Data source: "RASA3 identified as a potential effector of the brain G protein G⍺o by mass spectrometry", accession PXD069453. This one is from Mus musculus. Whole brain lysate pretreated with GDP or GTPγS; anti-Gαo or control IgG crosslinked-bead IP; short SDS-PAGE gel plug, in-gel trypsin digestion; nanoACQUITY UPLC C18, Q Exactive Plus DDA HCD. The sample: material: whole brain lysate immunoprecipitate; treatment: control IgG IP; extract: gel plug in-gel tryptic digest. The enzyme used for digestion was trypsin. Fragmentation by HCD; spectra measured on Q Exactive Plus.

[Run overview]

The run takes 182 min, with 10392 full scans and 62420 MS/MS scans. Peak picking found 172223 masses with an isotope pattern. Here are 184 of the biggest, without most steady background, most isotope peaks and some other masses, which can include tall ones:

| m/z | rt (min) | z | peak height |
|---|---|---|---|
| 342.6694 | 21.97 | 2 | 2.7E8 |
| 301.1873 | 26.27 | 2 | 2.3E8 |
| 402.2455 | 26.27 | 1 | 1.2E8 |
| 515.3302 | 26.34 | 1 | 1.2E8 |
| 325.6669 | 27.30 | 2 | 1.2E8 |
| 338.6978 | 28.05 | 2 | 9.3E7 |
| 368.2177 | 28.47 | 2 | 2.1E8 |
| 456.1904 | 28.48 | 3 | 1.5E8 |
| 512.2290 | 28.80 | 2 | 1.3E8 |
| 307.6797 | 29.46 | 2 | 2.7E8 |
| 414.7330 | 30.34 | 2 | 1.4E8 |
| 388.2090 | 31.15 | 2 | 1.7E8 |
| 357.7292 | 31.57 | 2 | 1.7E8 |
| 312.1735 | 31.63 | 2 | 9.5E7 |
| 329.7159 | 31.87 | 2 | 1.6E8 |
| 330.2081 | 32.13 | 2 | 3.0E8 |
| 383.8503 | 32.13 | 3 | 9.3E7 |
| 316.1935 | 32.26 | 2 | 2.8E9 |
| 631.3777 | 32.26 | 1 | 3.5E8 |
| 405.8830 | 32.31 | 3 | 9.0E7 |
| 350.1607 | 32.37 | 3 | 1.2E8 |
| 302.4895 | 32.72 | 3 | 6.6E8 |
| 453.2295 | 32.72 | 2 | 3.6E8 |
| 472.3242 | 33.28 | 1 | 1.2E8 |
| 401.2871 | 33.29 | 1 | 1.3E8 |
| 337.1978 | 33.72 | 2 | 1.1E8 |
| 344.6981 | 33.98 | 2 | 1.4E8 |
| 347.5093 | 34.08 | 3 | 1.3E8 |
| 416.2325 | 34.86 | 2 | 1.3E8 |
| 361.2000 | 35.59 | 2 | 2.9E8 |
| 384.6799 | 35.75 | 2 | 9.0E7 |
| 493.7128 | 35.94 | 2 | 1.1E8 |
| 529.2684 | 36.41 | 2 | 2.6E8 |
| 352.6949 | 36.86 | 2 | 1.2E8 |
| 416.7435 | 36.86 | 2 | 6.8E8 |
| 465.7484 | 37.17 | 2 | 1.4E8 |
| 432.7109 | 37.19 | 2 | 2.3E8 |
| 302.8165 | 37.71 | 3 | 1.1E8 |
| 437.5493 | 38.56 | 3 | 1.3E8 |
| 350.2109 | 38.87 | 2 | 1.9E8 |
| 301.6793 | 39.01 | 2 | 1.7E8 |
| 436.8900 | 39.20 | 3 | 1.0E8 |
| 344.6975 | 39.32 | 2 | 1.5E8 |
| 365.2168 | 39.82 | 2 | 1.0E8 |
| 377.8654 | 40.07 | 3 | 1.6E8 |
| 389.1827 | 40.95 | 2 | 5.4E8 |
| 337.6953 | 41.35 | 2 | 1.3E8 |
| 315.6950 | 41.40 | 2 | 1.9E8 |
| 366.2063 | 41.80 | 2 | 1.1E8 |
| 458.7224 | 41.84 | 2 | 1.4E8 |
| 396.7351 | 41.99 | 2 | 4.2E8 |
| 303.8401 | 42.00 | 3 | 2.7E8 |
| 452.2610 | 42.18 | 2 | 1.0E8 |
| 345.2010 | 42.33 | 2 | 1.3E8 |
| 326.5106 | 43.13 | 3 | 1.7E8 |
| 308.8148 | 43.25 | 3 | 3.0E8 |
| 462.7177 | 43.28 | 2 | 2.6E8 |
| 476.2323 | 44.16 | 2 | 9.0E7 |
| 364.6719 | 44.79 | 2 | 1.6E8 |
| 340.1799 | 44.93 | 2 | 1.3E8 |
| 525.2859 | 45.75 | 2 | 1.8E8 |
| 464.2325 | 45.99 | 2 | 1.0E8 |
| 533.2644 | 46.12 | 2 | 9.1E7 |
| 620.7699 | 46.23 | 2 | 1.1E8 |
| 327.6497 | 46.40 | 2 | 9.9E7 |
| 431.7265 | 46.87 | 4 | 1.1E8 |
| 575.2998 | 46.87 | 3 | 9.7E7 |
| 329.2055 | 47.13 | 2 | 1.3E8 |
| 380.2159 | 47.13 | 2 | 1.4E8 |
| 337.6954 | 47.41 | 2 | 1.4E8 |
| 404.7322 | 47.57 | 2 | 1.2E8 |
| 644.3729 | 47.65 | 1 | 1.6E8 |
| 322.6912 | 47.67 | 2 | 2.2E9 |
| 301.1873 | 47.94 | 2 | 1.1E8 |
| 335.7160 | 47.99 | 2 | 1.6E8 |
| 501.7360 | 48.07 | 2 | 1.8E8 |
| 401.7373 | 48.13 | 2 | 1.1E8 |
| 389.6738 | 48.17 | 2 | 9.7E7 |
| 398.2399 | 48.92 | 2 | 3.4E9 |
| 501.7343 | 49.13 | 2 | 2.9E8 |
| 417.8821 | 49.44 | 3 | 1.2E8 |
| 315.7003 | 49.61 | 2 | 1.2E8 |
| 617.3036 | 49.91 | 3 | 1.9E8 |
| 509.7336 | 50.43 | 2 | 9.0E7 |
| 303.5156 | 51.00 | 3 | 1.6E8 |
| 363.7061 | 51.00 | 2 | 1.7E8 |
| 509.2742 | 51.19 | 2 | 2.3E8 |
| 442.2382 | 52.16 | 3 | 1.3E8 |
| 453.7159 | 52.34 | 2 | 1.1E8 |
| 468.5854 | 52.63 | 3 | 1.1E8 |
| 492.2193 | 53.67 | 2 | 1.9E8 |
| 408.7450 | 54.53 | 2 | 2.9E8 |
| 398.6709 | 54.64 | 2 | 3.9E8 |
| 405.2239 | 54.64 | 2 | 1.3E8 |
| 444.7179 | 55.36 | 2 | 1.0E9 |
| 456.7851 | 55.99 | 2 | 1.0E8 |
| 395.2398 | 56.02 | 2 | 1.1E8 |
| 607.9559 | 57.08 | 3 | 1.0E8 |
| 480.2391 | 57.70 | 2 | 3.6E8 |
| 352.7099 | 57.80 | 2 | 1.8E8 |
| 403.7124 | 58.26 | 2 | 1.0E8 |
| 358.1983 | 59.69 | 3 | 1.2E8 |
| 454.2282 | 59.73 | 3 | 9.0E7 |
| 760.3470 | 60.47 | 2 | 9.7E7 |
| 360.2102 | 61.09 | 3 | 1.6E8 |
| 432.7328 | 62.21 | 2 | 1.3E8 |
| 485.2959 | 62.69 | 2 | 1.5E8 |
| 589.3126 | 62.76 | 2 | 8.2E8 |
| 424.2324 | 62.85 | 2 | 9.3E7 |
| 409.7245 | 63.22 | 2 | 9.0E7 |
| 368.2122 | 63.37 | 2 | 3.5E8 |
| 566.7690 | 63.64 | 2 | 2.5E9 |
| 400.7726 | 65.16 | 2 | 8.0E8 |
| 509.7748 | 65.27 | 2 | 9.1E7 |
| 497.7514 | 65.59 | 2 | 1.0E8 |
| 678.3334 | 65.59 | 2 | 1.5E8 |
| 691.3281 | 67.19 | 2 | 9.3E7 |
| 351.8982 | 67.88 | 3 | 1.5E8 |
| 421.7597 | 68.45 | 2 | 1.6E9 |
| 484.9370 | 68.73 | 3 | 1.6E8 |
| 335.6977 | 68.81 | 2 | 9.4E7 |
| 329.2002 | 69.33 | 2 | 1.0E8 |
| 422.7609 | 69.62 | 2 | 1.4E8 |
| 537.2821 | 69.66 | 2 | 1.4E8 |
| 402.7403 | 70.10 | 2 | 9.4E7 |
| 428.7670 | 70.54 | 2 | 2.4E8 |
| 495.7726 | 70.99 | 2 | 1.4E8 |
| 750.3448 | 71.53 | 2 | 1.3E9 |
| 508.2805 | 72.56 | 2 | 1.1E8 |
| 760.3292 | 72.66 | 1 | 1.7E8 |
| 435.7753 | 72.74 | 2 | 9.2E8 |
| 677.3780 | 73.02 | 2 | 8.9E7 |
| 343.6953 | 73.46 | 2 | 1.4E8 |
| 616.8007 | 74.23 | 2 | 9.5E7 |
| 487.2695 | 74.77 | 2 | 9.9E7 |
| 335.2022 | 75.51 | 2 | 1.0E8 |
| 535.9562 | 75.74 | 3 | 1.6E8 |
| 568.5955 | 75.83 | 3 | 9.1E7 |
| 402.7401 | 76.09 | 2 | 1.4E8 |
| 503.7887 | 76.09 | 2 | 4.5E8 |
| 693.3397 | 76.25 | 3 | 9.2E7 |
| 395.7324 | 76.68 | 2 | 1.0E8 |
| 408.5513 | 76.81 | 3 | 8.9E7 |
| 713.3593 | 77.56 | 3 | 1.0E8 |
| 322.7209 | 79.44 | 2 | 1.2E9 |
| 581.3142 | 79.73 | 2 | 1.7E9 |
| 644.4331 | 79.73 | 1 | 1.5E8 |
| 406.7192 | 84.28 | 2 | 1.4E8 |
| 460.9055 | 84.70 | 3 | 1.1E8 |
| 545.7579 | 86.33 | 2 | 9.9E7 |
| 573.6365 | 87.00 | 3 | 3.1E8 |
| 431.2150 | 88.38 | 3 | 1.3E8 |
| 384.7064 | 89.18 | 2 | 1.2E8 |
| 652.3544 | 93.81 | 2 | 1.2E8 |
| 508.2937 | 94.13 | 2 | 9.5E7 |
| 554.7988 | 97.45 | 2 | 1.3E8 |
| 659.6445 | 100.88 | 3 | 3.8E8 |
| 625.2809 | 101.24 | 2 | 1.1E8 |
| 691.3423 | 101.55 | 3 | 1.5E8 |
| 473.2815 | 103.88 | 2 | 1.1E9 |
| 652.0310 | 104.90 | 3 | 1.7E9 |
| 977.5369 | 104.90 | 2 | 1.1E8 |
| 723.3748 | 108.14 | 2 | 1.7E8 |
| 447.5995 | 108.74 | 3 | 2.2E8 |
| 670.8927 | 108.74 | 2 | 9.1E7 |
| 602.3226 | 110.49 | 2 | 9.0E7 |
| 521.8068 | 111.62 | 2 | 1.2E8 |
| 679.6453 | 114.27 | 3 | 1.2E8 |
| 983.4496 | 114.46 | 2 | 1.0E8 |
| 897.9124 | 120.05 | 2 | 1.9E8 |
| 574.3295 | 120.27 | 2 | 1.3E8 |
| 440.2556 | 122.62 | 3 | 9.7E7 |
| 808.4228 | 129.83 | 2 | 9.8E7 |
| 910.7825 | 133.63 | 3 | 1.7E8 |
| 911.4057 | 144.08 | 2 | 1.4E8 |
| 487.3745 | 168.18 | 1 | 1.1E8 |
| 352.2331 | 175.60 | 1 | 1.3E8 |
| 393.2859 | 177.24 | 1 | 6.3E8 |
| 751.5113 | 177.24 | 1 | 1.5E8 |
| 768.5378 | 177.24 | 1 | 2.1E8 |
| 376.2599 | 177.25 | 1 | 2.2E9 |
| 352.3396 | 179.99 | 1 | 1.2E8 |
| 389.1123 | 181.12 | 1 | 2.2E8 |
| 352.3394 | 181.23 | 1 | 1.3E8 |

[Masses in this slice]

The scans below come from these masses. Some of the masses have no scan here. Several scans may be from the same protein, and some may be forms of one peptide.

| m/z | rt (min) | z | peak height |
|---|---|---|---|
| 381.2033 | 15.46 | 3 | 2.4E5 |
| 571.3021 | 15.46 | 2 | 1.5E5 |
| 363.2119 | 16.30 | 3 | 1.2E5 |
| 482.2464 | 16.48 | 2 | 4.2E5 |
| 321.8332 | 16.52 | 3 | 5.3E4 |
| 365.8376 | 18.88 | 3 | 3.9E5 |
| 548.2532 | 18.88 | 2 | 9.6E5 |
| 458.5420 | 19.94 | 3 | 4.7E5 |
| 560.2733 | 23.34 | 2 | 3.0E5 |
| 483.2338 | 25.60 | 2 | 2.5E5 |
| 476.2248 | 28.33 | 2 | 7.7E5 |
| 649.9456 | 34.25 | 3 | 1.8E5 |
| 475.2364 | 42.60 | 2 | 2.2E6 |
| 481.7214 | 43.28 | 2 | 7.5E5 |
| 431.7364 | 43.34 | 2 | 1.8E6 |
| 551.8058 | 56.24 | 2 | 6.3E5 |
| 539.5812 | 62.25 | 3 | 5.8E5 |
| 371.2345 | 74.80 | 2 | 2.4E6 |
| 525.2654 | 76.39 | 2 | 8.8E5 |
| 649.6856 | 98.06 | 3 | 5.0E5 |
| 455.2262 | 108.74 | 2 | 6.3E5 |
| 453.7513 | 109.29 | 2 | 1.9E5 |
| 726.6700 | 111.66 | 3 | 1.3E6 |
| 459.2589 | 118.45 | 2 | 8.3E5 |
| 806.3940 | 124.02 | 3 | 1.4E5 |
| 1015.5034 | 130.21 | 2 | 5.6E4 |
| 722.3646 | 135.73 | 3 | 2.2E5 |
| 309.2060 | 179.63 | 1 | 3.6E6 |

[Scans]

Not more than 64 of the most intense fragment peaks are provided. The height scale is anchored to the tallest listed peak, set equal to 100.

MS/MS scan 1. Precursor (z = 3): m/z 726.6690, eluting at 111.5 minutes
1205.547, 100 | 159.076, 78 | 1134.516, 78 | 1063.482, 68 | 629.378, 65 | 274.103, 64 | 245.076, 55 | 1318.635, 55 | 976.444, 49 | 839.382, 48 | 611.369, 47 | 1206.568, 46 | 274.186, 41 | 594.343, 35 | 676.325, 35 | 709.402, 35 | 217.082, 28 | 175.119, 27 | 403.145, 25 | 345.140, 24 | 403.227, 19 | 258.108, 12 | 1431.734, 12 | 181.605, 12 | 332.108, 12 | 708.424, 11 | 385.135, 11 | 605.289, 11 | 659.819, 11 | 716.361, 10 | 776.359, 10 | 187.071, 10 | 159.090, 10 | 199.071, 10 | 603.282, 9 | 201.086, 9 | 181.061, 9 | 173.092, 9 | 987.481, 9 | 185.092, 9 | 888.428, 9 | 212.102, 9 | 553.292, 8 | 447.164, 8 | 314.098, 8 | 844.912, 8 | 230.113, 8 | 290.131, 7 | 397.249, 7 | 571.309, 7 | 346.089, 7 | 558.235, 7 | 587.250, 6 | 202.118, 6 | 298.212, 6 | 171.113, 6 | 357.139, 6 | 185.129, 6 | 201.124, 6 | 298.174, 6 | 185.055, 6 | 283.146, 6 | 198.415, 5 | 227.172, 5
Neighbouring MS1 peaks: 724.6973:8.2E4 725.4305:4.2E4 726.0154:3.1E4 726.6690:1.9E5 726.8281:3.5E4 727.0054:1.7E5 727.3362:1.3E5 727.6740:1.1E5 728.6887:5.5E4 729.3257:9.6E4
Fragment annotation: none made
Top candidate: no confident match

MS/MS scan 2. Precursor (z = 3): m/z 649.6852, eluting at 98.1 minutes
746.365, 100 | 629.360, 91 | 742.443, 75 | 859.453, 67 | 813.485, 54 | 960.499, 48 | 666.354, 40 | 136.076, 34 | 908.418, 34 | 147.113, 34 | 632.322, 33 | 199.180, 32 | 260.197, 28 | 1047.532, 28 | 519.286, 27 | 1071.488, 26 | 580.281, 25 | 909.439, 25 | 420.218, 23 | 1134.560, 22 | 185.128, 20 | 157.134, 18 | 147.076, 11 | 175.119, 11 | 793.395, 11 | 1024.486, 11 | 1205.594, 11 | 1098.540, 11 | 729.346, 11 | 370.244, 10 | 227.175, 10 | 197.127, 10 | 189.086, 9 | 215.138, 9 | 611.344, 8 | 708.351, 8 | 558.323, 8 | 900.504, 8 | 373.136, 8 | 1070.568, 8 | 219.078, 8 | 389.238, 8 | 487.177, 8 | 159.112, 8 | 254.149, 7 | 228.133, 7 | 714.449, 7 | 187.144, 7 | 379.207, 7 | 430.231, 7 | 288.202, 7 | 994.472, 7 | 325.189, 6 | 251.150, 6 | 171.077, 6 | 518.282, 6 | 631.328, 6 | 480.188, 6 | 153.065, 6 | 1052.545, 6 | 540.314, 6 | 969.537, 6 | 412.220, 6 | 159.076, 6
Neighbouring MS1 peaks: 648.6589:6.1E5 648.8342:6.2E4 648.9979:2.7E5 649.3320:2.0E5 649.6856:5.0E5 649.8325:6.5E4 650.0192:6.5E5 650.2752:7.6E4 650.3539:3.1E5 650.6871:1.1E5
Fragment annotation: 147.113 (y1+), 157.134 (int(AL-CO)), 159.076 (int(SA)), 171.077 (int(TS-H2O)), 185.128 (int(AL)), 187.144 (int(IT-CO)), 189.086 (int(TS)), 197.127 (int(IT-H2O)), 215.138 (int(IT)), 228.133 (int(LN)), 260.197 (y2+), 370.244 (b4+), 373.136 (int(NEE)), 389.238 (y3+), 430.231 (y7++), 487.177 (int(NNEE)), 518.282 (y4+), 540.314 (b6-H2O+), 558.323 (b6+), 611.344 (b7-H2O+), 629.360 (b7+), 632.322 (y5+), 714.449 (a8+), 729.346 (y6-NH3+), 742.443 (b8+), 746.365 (y6+), 813.485 (b9+), 859.453 (y7+), 900.504 (b10+), 960.499 (y8+), 969.537 (b11-H2O+), 1047.532 (y9+), 1070.568 (b12-H2O+), 1134.560 (y10+), 1205.594 (y11+)
Top candidate: KAGITSALASSTLNNEELK (very strong)
Protein: Protein unc-13 homolog A (Unc13a, Q4KUS2)

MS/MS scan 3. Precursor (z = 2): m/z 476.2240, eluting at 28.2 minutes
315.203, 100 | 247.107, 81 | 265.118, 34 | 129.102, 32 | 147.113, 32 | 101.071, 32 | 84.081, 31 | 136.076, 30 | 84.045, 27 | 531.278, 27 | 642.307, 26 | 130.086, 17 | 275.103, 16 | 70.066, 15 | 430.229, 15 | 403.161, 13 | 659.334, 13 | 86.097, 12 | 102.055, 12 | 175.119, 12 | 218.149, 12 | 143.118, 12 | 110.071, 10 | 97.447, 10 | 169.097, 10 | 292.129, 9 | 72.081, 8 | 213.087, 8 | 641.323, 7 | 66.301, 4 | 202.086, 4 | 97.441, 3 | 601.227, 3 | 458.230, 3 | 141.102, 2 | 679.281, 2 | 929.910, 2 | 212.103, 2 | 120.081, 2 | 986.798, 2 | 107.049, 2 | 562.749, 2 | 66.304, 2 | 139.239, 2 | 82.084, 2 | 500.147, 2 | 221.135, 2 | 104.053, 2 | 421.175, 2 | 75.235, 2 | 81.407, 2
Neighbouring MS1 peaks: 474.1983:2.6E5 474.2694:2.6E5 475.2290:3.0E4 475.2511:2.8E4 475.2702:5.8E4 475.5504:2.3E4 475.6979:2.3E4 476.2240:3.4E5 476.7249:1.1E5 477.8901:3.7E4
Fragment annotation: 70.066 (imm P), 84.045 (imm E-H2O), 84.081 (imm K-NH3), 101.071 (imm Q), 102.055 (a1+), 129.102 (y1-H2O+), 130.086 (y1-NH3+), 136.076 (imm Y), 141.102 (int(PA-CO)), 147.113 (y1+), 169.097 (int(PA)), 213.087 (int(DP)), 218.149 (y2+), 265.118 (a2+), 275.103 (b2-H2O+), 292.129 (int(YQ)), 315.203 (y3+), 403.161 (b3-H2O+), 421.175 (b3+), 430.229 (y4+), 531.278 (y5+), 641.323 (y6-H2O+), 642.307 (y6-NH3+), 659.334 (y6+)
Top candidate: EYQTDPAK (very strong)
Protein: Protein unc-13 homolog A (Unc13a, Q4KUS2)

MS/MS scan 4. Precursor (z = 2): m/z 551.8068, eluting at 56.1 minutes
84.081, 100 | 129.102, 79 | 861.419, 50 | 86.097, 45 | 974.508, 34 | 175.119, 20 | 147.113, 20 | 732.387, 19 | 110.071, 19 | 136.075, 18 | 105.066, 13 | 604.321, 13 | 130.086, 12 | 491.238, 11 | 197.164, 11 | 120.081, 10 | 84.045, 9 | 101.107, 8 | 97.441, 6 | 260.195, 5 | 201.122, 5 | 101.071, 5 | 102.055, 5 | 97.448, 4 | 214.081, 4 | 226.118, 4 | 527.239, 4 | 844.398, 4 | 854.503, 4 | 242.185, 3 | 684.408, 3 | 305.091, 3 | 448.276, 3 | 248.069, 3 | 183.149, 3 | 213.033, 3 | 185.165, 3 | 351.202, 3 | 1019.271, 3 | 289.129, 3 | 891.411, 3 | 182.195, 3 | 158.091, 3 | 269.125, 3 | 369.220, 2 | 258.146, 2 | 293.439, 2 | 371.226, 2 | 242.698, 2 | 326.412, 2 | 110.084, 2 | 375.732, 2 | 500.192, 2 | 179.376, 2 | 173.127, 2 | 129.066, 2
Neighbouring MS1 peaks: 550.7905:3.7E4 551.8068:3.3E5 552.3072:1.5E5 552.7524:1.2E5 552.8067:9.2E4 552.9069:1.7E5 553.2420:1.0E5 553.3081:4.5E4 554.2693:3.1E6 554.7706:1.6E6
Fragment annotation: 84.045 (imm E-H2O), 84.081 (imm K-NH3), 86.097 (imm L/I), 101.071 (imm Q), 101.107 (a1+), 102.055 (imm E), 158.091 (y1-NH3+), 175.119 (y1+), 242.185 (b2+), 289.129 (y2-NH3+), 371.226 (b3+), 491.238 (y4+), 604.321 (y5+), 732.387 (y6+), 844.398 (y7-NH3+), 861.419 (y7+), 974.508 (y8+)
Top candidate: KLEQLNAMR (very strong)
Protein: Protein unc-13 homolog A (Unc13a, Q4KUS2)

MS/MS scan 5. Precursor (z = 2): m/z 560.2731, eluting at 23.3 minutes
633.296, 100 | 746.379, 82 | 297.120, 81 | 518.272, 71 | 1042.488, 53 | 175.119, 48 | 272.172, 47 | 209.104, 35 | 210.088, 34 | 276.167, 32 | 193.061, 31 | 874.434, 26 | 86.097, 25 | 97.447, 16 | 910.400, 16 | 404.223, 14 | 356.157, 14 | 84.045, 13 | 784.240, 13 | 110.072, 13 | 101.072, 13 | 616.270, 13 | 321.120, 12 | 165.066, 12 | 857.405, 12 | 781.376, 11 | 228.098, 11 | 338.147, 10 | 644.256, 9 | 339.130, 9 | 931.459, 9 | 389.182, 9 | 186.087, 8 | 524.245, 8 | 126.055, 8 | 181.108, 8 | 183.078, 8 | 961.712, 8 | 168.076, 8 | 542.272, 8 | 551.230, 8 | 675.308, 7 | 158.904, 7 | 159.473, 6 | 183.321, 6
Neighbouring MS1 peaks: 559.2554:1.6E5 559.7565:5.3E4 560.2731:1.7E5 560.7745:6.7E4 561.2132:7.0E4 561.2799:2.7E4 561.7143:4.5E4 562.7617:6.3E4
Fragment annotation: none made
Top candidate: none found

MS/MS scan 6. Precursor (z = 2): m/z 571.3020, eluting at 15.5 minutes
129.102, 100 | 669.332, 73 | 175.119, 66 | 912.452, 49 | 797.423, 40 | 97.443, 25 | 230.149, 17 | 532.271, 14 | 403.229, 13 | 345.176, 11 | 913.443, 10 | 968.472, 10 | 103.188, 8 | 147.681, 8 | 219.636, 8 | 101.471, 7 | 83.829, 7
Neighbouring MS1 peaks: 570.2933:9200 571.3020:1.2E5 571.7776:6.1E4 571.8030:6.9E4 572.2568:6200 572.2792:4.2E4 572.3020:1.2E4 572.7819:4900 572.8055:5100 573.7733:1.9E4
Fragment annotation: 175.119 (y1+), 230.149 (b2+), 345.176 (b3+), 403.229 (y3+), 532.271 (y4+), 669.332 (y5+), 797.423 (y6+), 912.452 (y7+)
Top candidate: TKDKHEIDR (very strong)
Protein: Beta-adrenergic receptor kinase 1 (Grk2, Q99MK8) (or a close relative)

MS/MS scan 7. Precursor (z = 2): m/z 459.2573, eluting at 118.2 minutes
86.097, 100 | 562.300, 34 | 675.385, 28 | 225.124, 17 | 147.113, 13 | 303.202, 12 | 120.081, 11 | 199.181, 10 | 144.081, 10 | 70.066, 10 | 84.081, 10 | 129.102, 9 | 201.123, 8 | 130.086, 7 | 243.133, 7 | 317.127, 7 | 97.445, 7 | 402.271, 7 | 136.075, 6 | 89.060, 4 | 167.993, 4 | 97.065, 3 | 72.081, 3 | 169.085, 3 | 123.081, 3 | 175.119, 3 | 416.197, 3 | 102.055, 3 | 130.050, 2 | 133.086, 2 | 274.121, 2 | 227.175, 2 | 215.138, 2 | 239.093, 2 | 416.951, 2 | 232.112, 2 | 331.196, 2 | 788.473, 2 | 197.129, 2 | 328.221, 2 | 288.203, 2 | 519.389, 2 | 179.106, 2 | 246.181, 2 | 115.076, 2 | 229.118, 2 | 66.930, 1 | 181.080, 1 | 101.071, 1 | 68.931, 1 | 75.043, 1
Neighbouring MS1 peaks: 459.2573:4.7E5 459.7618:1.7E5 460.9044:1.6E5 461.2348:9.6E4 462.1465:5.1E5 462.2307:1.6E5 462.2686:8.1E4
Fragment annotation: 72.081 (imm V), 84.081 (imm K-NH3), 86.097 (imm L/I), 102.055 (a1+), 129.102 (y1-H2O+), 130.050 (b1+), 130.086 (y1-NH3+), 147.113 (y1+), 199.181 (int(LL-CO)), 215.138 (a2+), 225.124 (b2-H2O+), 227.175 (int(LL)), 243.133 (b2+), 246.181 (y2+), 274.121 (int(LC[Carbamidomethyl])), 303.202 (y3+), 317.127 (int(C[Carbamidomethyl]VG)), 328.221 (a3+), 402.271 (y4+), 416.197 (int(C[Carbamidomethyl]VGV)), 562.300 (y5+), 675.385 (y6+), 788.473 (y7+)
Top candidate: [Acetyl]-SLLC[Carbamidomethyl]VGVK (strong)
Protein: Protein unc-13 homolog A (Unc13a, Q4KUS2)

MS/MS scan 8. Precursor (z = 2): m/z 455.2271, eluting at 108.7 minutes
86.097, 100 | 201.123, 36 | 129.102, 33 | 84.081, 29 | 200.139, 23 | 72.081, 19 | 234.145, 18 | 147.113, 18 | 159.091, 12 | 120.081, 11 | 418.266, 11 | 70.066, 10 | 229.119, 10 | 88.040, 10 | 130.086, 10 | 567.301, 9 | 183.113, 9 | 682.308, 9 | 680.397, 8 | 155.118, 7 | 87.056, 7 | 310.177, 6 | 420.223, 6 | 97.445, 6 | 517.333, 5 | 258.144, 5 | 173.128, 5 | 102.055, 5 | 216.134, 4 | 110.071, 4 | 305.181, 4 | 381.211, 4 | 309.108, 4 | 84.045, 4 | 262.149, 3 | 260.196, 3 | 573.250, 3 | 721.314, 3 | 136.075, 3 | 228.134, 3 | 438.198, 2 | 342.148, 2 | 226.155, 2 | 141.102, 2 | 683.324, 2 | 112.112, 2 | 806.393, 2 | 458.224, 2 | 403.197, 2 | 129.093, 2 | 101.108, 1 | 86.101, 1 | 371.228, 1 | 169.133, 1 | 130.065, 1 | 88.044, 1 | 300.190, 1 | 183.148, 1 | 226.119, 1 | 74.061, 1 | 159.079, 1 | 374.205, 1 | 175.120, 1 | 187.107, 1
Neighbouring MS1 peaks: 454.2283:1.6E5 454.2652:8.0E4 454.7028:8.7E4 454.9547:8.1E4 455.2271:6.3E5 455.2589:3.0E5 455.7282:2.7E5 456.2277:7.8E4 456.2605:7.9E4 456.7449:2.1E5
Fragment annotation: 84.081 (imm K-NH3), 86.097 (imm L/I), 87.056 (a1+), 88.040 (imm D), 101.108 (imm K), 120.081 (imm F), 129.102 (y1-H2O+), 130.086 (y1-NH3+), 147.113 (y1+), 159.091 (imm W), 200.139 (a2+), 201.123 (int(LD-CO)), 216.134 (y2-H2O+), 228.134 (b2+), 229.119 (int(LD)), 234.145 (y2+), 403.197 (y3-NH3+), 420.223 (y3+)
Top candidate: NLDFWSK (moderate)
Protein: Protein unc-13 homolog A (Unc13a, Q4KUS2), if the peptide is right

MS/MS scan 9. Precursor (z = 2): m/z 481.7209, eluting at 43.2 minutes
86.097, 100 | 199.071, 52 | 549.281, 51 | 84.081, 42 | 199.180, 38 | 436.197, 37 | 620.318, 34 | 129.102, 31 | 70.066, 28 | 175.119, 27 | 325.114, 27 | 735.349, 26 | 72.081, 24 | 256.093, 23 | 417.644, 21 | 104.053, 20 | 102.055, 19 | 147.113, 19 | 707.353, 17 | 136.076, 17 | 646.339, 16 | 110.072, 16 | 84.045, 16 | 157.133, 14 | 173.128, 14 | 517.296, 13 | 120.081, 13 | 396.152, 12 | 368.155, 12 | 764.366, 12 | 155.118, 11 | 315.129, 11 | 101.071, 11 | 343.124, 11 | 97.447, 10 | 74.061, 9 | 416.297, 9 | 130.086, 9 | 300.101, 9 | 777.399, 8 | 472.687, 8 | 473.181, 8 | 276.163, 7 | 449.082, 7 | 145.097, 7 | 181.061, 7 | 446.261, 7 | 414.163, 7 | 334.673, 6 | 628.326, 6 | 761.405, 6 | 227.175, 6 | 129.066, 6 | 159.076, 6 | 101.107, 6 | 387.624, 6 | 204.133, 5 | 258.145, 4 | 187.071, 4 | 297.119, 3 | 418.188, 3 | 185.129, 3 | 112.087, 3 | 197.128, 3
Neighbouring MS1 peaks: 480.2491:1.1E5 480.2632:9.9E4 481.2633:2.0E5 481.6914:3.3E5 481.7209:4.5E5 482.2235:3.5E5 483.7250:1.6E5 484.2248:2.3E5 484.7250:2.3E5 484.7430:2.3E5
Fragment annotation: 74.061 (a1+), 86.097 (imm L/I), 112.087 (imm R-NH3), 157.133 (int(AL-CO)), 159.076 (int(SA)), 175.119 (y1+), 181.061 (b2-H2O+), 185.129 (int(AL)), 199.071 (b2+), 256.093 (b3+), 315.129 (a4+), 325.114 (b4-H2O+), 343.124 (b4+), 396.152 (b5-H2O+), 414.163 (b5+), 418.188 (y3-H2O+), 436.197 (y3+), 549.281 (y4+), 620.318 (y5+), 707.353 (y6+), 764.366 (y7+)
Top candidate: TN[Ammonia-loss]GSALC[Carbamidomethyl]TR (moderate)
Protein: Protein flightless-1 homolog (Flii, Q9JJ28), if the peptide is right

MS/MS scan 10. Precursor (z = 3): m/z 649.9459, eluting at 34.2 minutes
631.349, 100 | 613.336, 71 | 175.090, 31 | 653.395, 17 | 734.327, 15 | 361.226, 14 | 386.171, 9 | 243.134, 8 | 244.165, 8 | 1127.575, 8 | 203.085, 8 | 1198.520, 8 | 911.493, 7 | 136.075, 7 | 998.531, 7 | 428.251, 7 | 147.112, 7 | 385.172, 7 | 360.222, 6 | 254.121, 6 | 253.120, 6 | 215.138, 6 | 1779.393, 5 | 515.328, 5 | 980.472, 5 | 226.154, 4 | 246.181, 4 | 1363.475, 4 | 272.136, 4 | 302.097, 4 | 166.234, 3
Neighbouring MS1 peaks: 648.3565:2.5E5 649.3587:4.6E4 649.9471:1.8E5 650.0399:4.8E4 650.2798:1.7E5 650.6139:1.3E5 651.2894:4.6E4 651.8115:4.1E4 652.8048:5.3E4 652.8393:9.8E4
Fragment annotation: 147.112 (y1+), 175.090 (a2+), 203.085 (b2+), 226.154 (y2-H2O+), 244.165 (y2+), 302.097 (int(GDE)), 428.251 (y4+), 653.395 (y6+), 911.493 (y10+), 998.531 (y11+), 1127.575 (y12+)
Top candidate: AMGDEDSDESGGGSPKPSPK (strong)
Protein: Disks large-associated protein 4 (Dlgap4, B1AZP2)

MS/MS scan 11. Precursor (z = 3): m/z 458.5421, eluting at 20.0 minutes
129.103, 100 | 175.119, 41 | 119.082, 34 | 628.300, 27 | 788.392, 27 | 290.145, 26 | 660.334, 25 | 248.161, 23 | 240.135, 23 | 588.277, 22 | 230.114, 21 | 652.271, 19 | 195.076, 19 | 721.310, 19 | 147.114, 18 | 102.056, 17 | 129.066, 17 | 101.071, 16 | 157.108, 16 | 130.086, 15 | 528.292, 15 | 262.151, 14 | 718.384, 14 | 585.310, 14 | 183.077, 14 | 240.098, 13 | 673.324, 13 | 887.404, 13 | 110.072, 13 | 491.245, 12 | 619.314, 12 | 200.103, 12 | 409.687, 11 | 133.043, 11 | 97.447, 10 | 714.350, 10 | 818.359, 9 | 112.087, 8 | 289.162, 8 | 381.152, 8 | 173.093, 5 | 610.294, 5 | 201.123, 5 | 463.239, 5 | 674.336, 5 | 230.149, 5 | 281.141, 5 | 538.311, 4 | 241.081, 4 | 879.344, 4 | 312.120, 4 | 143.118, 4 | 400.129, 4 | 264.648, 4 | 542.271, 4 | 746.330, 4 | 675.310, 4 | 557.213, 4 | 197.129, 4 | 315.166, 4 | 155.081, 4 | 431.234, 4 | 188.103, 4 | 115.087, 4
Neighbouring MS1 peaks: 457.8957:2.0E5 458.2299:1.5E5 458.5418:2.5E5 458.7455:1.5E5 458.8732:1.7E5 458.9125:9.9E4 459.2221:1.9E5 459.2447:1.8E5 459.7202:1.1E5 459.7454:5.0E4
Fragment annotation: 101.071 (imm Q), 102.056 (imm E), 110.072 (imm H), 129.103 (y1-H2O+), 130.086 (y1-NH3+), 133.043 (imm C(cam)), 147.114 (y1+), 230.114 (b2+), 230.149 (y2-H2O+), 248.161 (y2+), 491.245 (y4+), 610.294 (y5-H2O+), 628.300 (y5+), 887.404 (y7+)
Top candidate: TQEQC[Carbamidomethyl]VHNETK (very strong)
Protein: Dynamin-like GTPase OPA1, mitochondrial (Opa1, P58281)

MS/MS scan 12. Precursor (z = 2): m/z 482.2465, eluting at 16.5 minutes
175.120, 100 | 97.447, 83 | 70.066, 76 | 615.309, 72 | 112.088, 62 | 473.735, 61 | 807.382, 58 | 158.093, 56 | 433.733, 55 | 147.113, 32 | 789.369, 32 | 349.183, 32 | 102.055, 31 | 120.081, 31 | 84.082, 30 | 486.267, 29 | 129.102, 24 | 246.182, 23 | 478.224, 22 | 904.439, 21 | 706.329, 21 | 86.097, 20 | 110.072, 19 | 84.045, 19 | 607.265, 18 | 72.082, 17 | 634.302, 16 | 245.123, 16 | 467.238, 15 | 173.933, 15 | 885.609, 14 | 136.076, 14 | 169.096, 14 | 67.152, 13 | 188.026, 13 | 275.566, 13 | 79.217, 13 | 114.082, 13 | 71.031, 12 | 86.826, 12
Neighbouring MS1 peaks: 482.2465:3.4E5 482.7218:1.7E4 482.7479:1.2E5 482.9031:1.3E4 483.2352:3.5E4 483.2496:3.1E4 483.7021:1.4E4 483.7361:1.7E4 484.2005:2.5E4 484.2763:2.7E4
Fragment annotation: 72.082 (imm V), 84.045 (imm E-H2O), 102.055 (imm E), 112.088 (imm R-NH3), 158.093 (y1-NH3+), 175.120 (y1+), 245.123 (y2-NH3+), 349.183 (y3+), 473.735 (precursor-NH3++), 478.224 (y4+), 486.267 (b4+), 607.265 (y5+), 615.309 (b5+), 706.329 (y6+), 789.369 (b7+), 807.382 (y7+)
Top candidate: RTVEESSR (very strong)
Protein: MAGUK p55 subfamily member 2 (Mpp2, Q9WV34)

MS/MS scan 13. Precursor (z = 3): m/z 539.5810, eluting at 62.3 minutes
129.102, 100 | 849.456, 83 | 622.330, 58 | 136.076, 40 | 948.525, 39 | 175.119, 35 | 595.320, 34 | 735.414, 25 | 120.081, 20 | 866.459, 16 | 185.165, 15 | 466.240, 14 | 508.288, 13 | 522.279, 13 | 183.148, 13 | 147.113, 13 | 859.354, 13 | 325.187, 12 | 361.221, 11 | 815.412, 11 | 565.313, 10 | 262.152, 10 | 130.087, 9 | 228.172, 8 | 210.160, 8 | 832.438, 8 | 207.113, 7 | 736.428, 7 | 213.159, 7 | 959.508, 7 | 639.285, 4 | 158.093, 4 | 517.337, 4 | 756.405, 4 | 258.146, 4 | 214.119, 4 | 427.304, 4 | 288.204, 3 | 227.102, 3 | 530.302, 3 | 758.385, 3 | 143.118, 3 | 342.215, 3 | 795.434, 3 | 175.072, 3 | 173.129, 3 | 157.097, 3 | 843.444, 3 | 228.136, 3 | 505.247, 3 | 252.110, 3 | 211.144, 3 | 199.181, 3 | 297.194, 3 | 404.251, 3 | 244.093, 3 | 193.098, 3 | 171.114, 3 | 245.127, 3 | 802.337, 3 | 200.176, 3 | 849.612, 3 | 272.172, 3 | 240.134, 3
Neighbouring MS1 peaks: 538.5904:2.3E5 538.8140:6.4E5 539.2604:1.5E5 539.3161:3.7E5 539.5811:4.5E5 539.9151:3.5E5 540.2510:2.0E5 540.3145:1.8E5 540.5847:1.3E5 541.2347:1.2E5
Fragment annotation: 120.081 (imm F), 136.076 (imm Y), 158.093 (y1-NH3+), 175.072 (a2+), 175.119 (y1+), 245.127 (y2-NH3+), 262.152 (y2+), 361.221 (y3+), 508.288 (y4+), 595.320 (y5+), 758.385 (y6+), 802.337 (b7+), 815.412 (y7+), 859.354 (b8+)
Top candidate: DSEREGQGYSFVSR (very strong)
Protein: MAGUK p55 subfamily member 2 (Mpp2, Q9WV34)

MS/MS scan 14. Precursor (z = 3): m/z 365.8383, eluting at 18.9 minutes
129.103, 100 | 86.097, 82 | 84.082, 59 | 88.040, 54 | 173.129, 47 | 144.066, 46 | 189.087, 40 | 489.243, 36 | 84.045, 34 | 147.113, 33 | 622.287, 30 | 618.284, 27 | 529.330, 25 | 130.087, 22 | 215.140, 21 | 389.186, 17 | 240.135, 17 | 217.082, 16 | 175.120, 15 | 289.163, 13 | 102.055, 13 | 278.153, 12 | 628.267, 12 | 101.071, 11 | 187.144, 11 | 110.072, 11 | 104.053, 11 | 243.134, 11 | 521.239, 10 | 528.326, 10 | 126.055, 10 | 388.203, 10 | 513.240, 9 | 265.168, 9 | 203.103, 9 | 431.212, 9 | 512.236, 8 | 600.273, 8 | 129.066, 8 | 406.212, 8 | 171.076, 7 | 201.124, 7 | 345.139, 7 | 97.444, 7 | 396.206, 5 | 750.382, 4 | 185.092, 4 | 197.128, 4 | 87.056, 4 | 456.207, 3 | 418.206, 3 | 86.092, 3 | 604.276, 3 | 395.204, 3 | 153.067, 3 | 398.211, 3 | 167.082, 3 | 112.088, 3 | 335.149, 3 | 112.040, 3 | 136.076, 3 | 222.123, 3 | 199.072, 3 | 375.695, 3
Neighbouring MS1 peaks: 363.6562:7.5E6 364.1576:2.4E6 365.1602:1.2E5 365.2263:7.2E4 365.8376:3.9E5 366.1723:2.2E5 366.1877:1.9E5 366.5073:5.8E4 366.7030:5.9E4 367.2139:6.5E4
Fragment annotation: 84.045 (imm E-H2O), 84.082 (imm K-NH3), 88.040 (a1+), 101.071 (imm Q), 102.055 (imm E), 104.053 (imm M), 129.103 (y1-H2O+), 130.087 (y1-NH3+), 147.113 (y1+), 189.087 (a2+), 199.072 (b2-H2O+), 217.082 (b2+), 278.153 (y2+), 345.139 (int(TDQ)), 375.695 (y6++), 388.203 (y3-H2O+), 389.186 (y3-NH3+), 406.212 (y3+), 431.212 (y7-H2O++), 456.207 (b4-H2O+), 521.239 (y4+), 604.276 (y5-H2O+), 622.287 (y5+), 750.382 (y6+)
Top candidate: DTEKTDQMK (very strong)
Protein: Protein flightless-1 homolog (Flii, Q9JJ28)

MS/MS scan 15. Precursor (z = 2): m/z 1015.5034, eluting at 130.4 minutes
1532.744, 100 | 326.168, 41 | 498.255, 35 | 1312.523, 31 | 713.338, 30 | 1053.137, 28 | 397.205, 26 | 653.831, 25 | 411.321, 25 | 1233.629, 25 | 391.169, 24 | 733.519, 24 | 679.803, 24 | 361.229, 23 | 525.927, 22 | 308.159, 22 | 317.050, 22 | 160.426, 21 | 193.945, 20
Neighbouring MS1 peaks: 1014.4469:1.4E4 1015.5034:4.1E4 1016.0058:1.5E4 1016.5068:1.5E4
Fragment annotation: 308.159 (b3-H2O+), 326.168 (b3+), 397.205 (b4+), 498.255 (b5+), 1233.629 (y11+), 1532.744 (y14+)
Top candidate: [Gln->pyro-Glu]-QTLATPAMGDIQIGMEDKK (weak)
Protein: Regulating synaptic membrane exocytosis protein 1 (Rims1, Q99NE5), if the peptide is right

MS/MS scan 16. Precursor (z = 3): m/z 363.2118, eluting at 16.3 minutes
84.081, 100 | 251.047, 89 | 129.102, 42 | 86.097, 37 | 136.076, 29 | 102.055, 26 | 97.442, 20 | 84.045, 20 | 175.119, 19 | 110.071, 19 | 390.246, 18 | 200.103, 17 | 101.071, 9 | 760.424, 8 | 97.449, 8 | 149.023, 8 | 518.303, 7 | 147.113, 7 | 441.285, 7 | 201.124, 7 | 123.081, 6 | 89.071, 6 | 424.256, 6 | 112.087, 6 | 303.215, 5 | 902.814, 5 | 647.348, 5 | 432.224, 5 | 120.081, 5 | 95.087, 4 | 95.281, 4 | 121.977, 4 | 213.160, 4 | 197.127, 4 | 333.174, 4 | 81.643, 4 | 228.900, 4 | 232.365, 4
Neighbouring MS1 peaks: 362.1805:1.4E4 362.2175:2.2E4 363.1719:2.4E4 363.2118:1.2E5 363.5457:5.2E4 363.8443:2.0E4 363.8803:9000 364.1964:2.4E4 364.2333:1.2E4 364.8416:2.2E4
Fragment annotation: 84.045 (imm E-H2O), 84.081 (imm K-NH3), 86.097 (imm L/I), 101.071 (imm Q), 102.055 (imm E), 112.087 (imm R-NH3), 175.119 (y1+), 303.215 (y2+), 390.246 (y3+), 424.256 (b4-NH3+), 441.285 (b4+), 518.303 (y4+), 647.348 (y5+), 760.424 (y6+)
Top candidate: KAQLEQSKR (very strong)
Protein: Spectrin beta chain, erythrocytic (Sptb, P15508)

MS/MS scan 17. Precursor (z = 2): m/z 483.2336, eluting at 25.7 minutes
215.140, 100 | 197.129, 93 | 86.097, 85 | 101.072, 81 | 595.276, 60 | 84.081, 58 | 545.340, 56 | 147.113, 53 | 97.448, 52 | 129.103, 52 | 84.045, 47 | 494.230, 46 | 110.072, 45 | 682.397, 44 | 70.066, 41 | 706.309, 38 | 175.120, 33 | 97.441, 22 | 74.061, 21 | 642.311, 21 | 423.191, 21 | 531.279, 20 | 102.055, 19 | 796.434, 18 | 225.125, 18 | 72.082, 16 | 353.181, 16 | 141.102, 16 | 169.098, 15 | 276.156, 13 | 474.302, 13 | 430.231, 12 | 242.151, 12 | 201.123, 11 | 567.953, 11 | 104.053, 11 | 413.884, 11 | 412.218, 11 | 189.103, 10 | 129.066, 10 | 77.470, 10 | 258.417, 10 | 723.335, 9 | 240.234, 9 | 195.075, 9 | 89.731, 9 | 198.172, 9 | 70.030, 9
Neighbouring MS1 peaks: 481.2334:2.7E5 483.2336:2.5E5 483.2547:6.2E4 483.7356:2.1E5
Fragment annotation: 74.061 (imm T), 84.045 (imm E-H2O), 84.081 (imm K-NH3), 86.097 (imm L/I), 101.072 (imm Q), 102.055 (a1+), 104.053 (imm M), 129.103 (y1-H2O+), 147.113 (y1+), 215.140 (a2+), 225.125 (b2-H2O+), 276.156 (y2+), 353.181 (b3-H2O+), 423.191 (y3+), 430.231 (y4-CH4SO+), 494.230 (y4+), 531.279 (y5-CH4SO+), 595.276 (y5+), 706.309 (y6-NH3+), 723.335 (y6+)
Top candidate: ELQTAM[Oxidation]EK (very strong)
Protein: MAGUK p55 subfamily member 2 (Mpp2, Q9WV34)

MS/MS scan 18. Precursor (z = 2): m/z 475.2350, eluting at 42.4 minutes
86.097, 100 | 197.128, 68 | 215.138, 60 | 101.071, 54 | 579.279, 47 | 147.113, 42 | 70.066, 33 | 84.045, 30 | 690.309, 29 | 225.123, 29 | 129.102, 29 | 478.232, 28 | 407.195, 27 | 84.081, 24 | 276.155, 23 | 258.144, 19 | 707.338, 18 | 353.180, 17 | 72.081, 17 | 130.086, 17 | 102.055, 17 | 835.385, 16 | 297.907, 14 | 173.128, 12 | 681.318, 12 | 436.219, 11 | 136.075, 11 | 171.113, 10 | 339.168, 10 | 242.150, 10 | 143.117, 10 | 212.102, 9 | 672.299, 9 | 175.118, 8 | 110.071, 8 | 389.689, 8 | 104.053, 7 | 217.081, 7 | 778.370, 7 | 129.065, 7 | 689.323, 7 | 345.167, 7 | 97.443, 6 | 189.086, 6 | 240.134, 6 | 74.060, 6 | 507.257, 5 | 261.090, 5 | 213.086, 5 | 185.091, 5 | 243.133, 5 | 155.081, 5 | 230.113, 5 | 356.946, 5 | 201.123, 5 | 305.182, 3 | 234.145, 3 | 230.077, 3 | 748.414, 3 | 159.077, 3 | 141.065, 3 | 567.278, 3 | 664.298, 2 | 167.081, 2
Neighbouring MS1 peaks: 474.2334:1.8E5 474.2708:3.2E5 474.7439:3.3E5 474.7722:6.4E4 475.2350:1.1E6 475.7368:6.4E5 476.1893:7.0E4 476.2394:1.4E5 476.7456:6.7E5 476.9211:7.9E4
Compared with scan 17, this peptide measures about 16.00 Da lighter. The peaks in common include scan 17's y1+ and y2+. Shifted by that mass: that scan's y3+ to 407.195, y4+ to 478.232, y5+ to 579.279, y6+ to 707.338.
Fragment annotation: 74.060 (imm T), 84.045 (imm E-H2O), 84.081 (imm K-NH3), 86.097 (imm L/I), 101.071 (imm Q), 102.055 (a1+), 104.053 (imm M), 129.102 (y1-H2O+), 130.086 (y1-NH3+), 147.113 (y1+), 212.102 (int(QT-H2O)), 215.138 (a2+), 225.123 (b2-H2O+), 230.113 (int(QT)), 242.150 (int(LQ)), 243.133 (b2+), 258.144 (y2-H2O+), 261.090 (int(ME)), 276.155 (y2+), 345.167 (y6-H2O++), 353.180 (b3-H2O+), 407.195 (y3+), 478.232 (y4+), 579.279 (y5+), 689.323 (y6-H2O+), 690.309 (y6-NH3+), 707.338 (y6+)
Top candidate: ELQTAMEK (very strong)
Protein: MAGUK p55 subfamily member 2 (Mpp2, Q9WV34)

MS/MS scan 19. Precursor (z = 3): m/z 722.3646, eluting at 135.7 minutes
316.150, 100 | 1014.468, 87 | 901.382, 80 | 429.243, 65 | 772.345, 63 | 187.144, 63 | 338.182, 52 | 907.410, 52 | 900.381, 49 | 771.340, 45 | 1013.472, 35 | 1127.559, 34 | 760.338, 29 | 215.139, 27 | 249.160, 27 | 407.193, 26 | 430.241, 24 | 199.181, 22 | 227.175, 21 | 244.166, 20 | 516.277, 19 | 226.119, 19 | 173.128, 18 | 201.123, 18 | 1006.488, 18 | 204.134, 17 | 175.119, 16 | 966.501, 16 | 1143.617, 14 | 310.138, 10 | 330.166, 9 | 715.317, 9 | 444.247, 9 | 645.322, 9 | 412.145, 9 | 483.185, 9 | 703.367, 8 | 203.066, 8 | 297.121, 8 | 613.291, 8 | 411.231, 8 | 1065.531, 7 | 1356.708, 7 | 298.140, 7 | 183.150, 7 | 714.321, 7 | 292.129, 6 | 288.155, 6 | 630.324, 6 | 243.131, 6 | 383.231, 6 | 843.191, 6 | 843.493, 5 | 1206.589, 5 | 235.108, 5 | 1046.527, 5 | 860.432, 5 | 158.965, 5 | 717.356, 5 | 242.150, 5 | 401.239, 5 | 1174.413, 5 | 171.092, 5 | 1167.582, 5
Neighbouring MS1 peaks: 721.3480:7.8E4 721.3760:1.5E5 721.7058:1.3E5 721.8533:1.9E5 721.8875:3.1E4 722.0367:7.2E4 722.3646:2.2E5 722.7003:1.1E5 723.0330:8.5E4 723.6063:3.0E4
Fragment annotation: 187.144 (a2+), 204.134 (y2+), 215.139 (b2+), 330.166 (b3+), 429.243 (y4+), 516.277 (y5+), 630.324 (int(PLYQQ)), 645.322 (y6+), 703.367 (b6+), 717.356 (int(PLYQQS)), 760.338 (y7+), 907.410 (y8+), 1006.488 (y9+), 1046.527 (b9+), 1206.589 (y11+)
Top candidate: TLDPLYQQSLVFDESPQGK (very strong)
Protein: Regulating synaptic membrane exocytosis protein 1 (Rims1, Q99NE5)

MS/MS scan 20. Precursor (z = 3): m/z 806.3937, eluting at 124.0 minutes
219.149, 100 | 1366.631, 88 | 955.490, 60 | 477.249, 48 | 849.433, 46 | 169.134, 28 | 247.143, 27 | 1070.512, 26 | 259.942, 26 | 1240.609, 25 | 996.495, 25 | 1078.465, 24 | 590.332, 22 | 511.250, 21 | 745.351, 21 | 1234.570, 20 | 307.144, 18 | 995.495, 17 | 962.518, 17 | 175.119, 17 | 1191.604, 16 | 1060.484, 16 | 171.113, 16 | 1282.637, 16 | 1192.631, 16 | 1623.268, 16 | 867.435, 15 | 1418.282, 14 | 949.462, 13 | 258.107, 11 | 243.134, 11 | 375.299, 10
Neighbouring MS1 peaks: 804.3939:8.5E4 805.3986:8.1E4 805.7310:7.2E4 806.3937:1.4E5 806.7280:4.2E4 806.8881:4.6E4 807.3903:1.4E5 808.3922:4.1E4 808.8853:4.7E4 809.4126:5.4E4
Fragment annotation: 511.250 (y4+), 745.351 (y6+), 955.490 (y8+), 1070.512 (y9+), 1078.465 (b9+), 1234.570 (b11+), 1240.609 (y11+)
Top candidate: HPLQSEEQEVGIDPLFSYSNK (strong)
Protein: TBC1 domain family member 5 (Tbc1d5, Q80XQ2)

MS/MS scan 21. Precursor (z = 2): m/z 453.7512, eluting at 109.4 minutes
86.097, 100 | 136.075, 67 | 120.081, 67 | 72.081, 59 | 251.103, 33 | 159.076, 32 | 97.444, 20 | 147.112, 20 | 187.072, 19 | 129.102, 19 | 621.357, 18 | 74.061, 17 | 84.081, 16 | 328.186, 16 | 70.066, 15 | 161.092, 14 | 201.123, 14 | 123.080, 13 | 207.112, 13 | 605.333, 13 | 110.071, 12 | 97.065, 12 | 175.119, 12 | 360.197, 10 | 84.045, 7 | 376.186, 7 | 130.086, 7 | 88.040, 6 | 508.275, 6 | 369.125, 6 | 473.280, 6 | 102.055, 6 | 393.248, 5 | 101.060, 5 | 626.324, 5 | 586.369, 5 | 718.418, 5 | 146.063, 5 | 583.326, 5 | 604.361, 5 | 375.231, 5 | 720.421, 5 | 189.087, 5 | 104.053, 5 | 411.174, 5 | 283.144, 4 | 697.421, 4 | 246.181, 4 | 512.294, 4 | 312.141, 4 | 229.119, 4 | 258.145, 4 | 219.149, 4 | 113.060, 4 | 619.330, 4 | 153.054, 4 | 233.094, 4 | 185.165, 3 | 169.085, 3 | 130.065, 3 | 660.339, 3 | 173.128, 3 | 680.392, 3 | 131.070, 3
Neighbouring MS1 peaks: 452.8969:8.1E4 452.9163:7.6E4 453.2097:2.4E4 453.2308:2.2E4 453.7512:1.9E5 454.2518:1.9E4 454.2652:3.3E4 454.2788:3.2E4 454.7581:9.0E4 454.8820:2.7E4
Fragment annotation: 72.081 (imm V), 84.081 (imm K-NH3), 86.097 (imm L/I), 88.040 (a1+), 120.081 (imm F), 129.102 (y1-H2O+), 130.086 (y1-NH3+), 147.112 (y1+), 159.076 (a2+), 187.072 (b2+), 201.123 (int(LD-CO)), 229.119 (int(LD)), 246.181 (y2+), 258.145 (a3+), 328.186 (int(VLD)), 376.186 (int(LDF)), 393.248 (y3+), 508.275 (y4+), 621.357 (y5+), 720.421 (y6+)
Top candidate: DAVLDFVK (very strong)
Protein: DISP complex protein LRCH3 (Lrch3, Q8BVU0)

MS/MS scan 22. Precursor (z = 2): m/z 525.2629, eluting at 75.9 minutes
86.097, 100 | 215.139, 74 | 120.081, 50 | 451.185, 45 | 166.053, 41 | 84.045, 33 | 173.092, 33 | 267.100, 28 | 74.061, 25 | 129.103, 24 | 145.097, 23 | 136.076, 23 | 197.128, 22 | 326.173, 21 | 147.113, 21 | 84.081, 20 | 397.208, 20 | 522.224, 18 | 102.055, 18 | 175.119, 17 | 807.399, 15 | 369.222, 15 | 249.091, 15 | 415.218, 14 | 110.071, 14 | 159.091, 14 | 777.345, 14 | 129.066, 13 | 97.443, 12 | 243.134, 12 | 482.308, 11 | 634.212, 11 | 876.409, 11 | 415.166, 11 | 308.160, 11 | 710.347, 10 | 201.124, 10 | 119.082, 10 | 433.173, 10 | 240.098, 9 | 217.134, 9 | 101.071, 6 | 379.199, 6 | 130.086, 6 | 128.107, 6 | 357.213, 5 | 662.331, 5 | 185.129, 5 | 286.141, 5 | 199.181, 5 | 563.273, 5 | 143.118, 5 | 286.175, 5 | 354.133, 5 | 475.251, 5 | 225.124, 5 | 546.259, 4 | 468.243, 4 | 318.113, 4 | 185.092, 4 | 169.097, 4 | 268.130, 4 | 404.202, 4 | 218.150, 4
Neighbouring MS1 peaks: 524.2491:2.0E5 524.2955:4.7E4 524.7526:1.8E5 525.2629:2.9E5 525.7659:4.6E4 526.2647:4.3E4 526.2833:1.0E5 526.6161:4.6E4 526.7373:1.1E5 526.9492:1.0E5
Fragment annotation: none made
Top candidate: unidentified

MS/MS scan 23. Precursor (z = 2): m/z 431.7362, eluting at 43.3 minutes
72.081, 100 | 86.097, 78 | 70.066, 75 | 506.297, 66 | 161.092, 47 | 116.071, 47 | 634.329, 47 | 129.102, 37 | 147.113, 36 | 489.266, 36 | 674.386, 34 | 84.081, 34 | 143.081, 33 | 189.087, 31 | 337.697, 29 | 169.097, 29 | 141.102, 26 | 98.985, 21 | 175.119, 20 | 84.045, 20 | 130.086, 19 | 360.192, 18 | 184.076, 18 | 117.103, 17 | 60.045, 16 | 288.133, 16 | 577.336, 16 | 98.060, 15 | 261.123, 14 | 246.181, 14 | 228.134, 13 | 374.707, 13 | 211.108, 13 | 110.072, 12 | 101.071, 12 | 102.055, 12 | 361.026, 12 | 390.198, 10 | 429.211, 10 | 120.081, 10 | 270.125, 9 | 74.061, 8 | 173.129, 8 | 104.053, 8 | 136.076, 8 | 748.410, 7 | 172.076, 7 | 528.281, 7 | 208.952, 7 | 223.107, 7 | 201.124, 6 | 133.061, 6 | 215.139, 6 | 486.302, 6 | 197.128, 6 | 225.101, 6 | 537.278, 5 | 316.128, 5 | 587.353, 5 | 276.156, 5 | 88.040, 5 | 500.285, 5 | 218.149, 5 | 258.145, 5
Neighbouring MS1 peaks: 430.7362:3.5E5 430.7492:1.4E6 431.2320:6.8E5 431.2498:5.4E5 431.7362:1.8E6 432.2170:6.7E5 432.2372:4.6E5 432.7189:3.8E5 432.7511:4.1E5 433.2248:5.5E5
Fragment annotation: 60.045 (a1+), 70.066 (imm P), 72.081 (imm V), 74.061 (imm T), 84.081 (imm K-NH3), 129.102 (y1-H2O+), 130.086 (y1-NH3+), 136.076 (imm Y), 141.102 (int(PA-CO)), 147.113 (y1+), 161.092 (a2+), 169.097 (int(PA)), 189.087 (b2+), 246.181 (y2+), 258.145 (a3+), 261.123 (int(PY)), 337.697 (y6++), 360.192 (int(PYV)), 429.211 (int(PAPY)), 489.266 (y4-NH3+), 506.297 (y4+), 528.281 (int(PAPYV)), 577.336 (y5+), 674.386 (y6+)
Top candidate: STPAPYVK (very strong)
Protein: Regulating synaptic membrane exocytosis protein 1 (Rims1, Q99NE5)

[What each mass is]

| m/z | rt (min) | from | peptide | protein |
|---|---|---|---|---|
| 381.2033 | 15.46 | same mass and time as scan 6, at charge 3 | TKDKHEIDR | Grk2 (or a close relative) |
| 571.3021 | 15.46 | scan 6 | TKDKHEIDR | Grk2 (or a close relative) |
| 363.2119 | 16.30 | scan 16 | KAQLEQSKR | Sptb |
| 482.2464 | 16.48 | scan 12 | RTVEESSR | Mpp2 |
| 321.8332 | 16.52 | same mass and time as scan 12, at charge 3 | RTVEESSR | Mpp2 |
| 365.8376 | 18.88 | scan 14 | DTEKTDQMK | Flii |
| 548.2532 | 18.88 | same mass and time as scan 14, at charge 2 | DTEKTDQMK | Flii |
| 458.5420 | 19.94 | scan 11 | TQEQC[Carbamidomethyl]VHNETK | Opa1 |
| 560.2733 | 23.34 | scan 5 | unlabelled | - |
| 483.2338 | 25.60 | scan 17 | ELQTAM[Oxidation]EK | Mpp2 |
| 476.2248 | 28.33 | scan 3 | EYQTDPAK | Unc13a |
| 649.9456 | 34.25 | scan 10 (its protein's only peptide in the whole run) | AMGDEDSDESGGGSPKPSPK | Dlgap4 (rests on one peptide) |
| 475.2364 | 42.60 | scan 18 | ELQTAMEK | Mpp2 |
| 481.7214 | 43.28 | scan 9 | TN[Ammonia-loss]GSALC[Carbamidomethyl]TR (uncertain) | Flii, if the peptide is right |
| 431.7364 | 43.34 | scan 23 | STPAPYVK | Rims1 |
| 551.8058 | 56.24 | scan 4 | KLEQLNAMR | Unc13a |
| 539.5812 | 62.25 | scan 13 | DSEREGQGYSFVSR | Mpp2 |
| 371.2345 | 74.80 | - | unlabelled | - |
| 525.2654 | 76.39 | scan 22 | unlabelled | - |
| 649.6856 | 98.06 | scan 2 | KAGITSALASSTLNNEELK | Unc13a |
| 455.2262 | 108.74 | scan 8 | NLDFWSK (uncertain) | Unc13a, if the peptide is right |
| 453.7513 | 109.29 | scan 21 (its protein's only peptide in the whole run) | DAVLDFVK | Lrch3 (rests on one peptide) |
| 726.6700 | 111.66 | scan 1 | unlabelled | - |
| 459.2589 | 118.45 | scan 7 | [Acetyl]-SLLC[Carbamidomethyl]VGVK | Unc13a |
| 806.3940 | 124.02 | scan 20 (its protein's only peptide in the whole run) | HPLQSEEQEVGIDPLFSYSNK | Tbc1d5 (rests on one peptide) |
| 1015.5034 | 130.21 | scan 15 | [Gln->pyro-Glu]-QTLATPAMGDIQIGMEDKK (uncertain) | Rims1, if the peptide is right |
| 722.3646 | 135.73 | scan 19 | TLDPLYQQSLVFDESPQGK | Rims1 |
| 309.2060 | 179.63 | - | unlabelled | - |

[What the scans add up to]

- Scans 2, 3, 4 and 7: 4 peptides of Protein unc-13 homolog A (Unc13a, Q4KUS2). These scans cover residues 2-9, 144-152, 524-542 and 1031-1038 of its 1712 residues. Scan 8 may belong here too.
- Scans 12, 13, 17 and 18: 3 peptides of MAGUK p55 subfamily member 2 (Mpp2, Q9WV34). These scans cover residues 391-404, 500-507 and 531-538 of its 552 residues.
- Scans 19 and 23: 2 peptides of Regulating synaptic membrane exocytosis protein 1 (Rims1, Q99NE5). These scans cover residues 1342-1349 and 1370-1388 of its 1463 residues. Scan 15 may belong here too.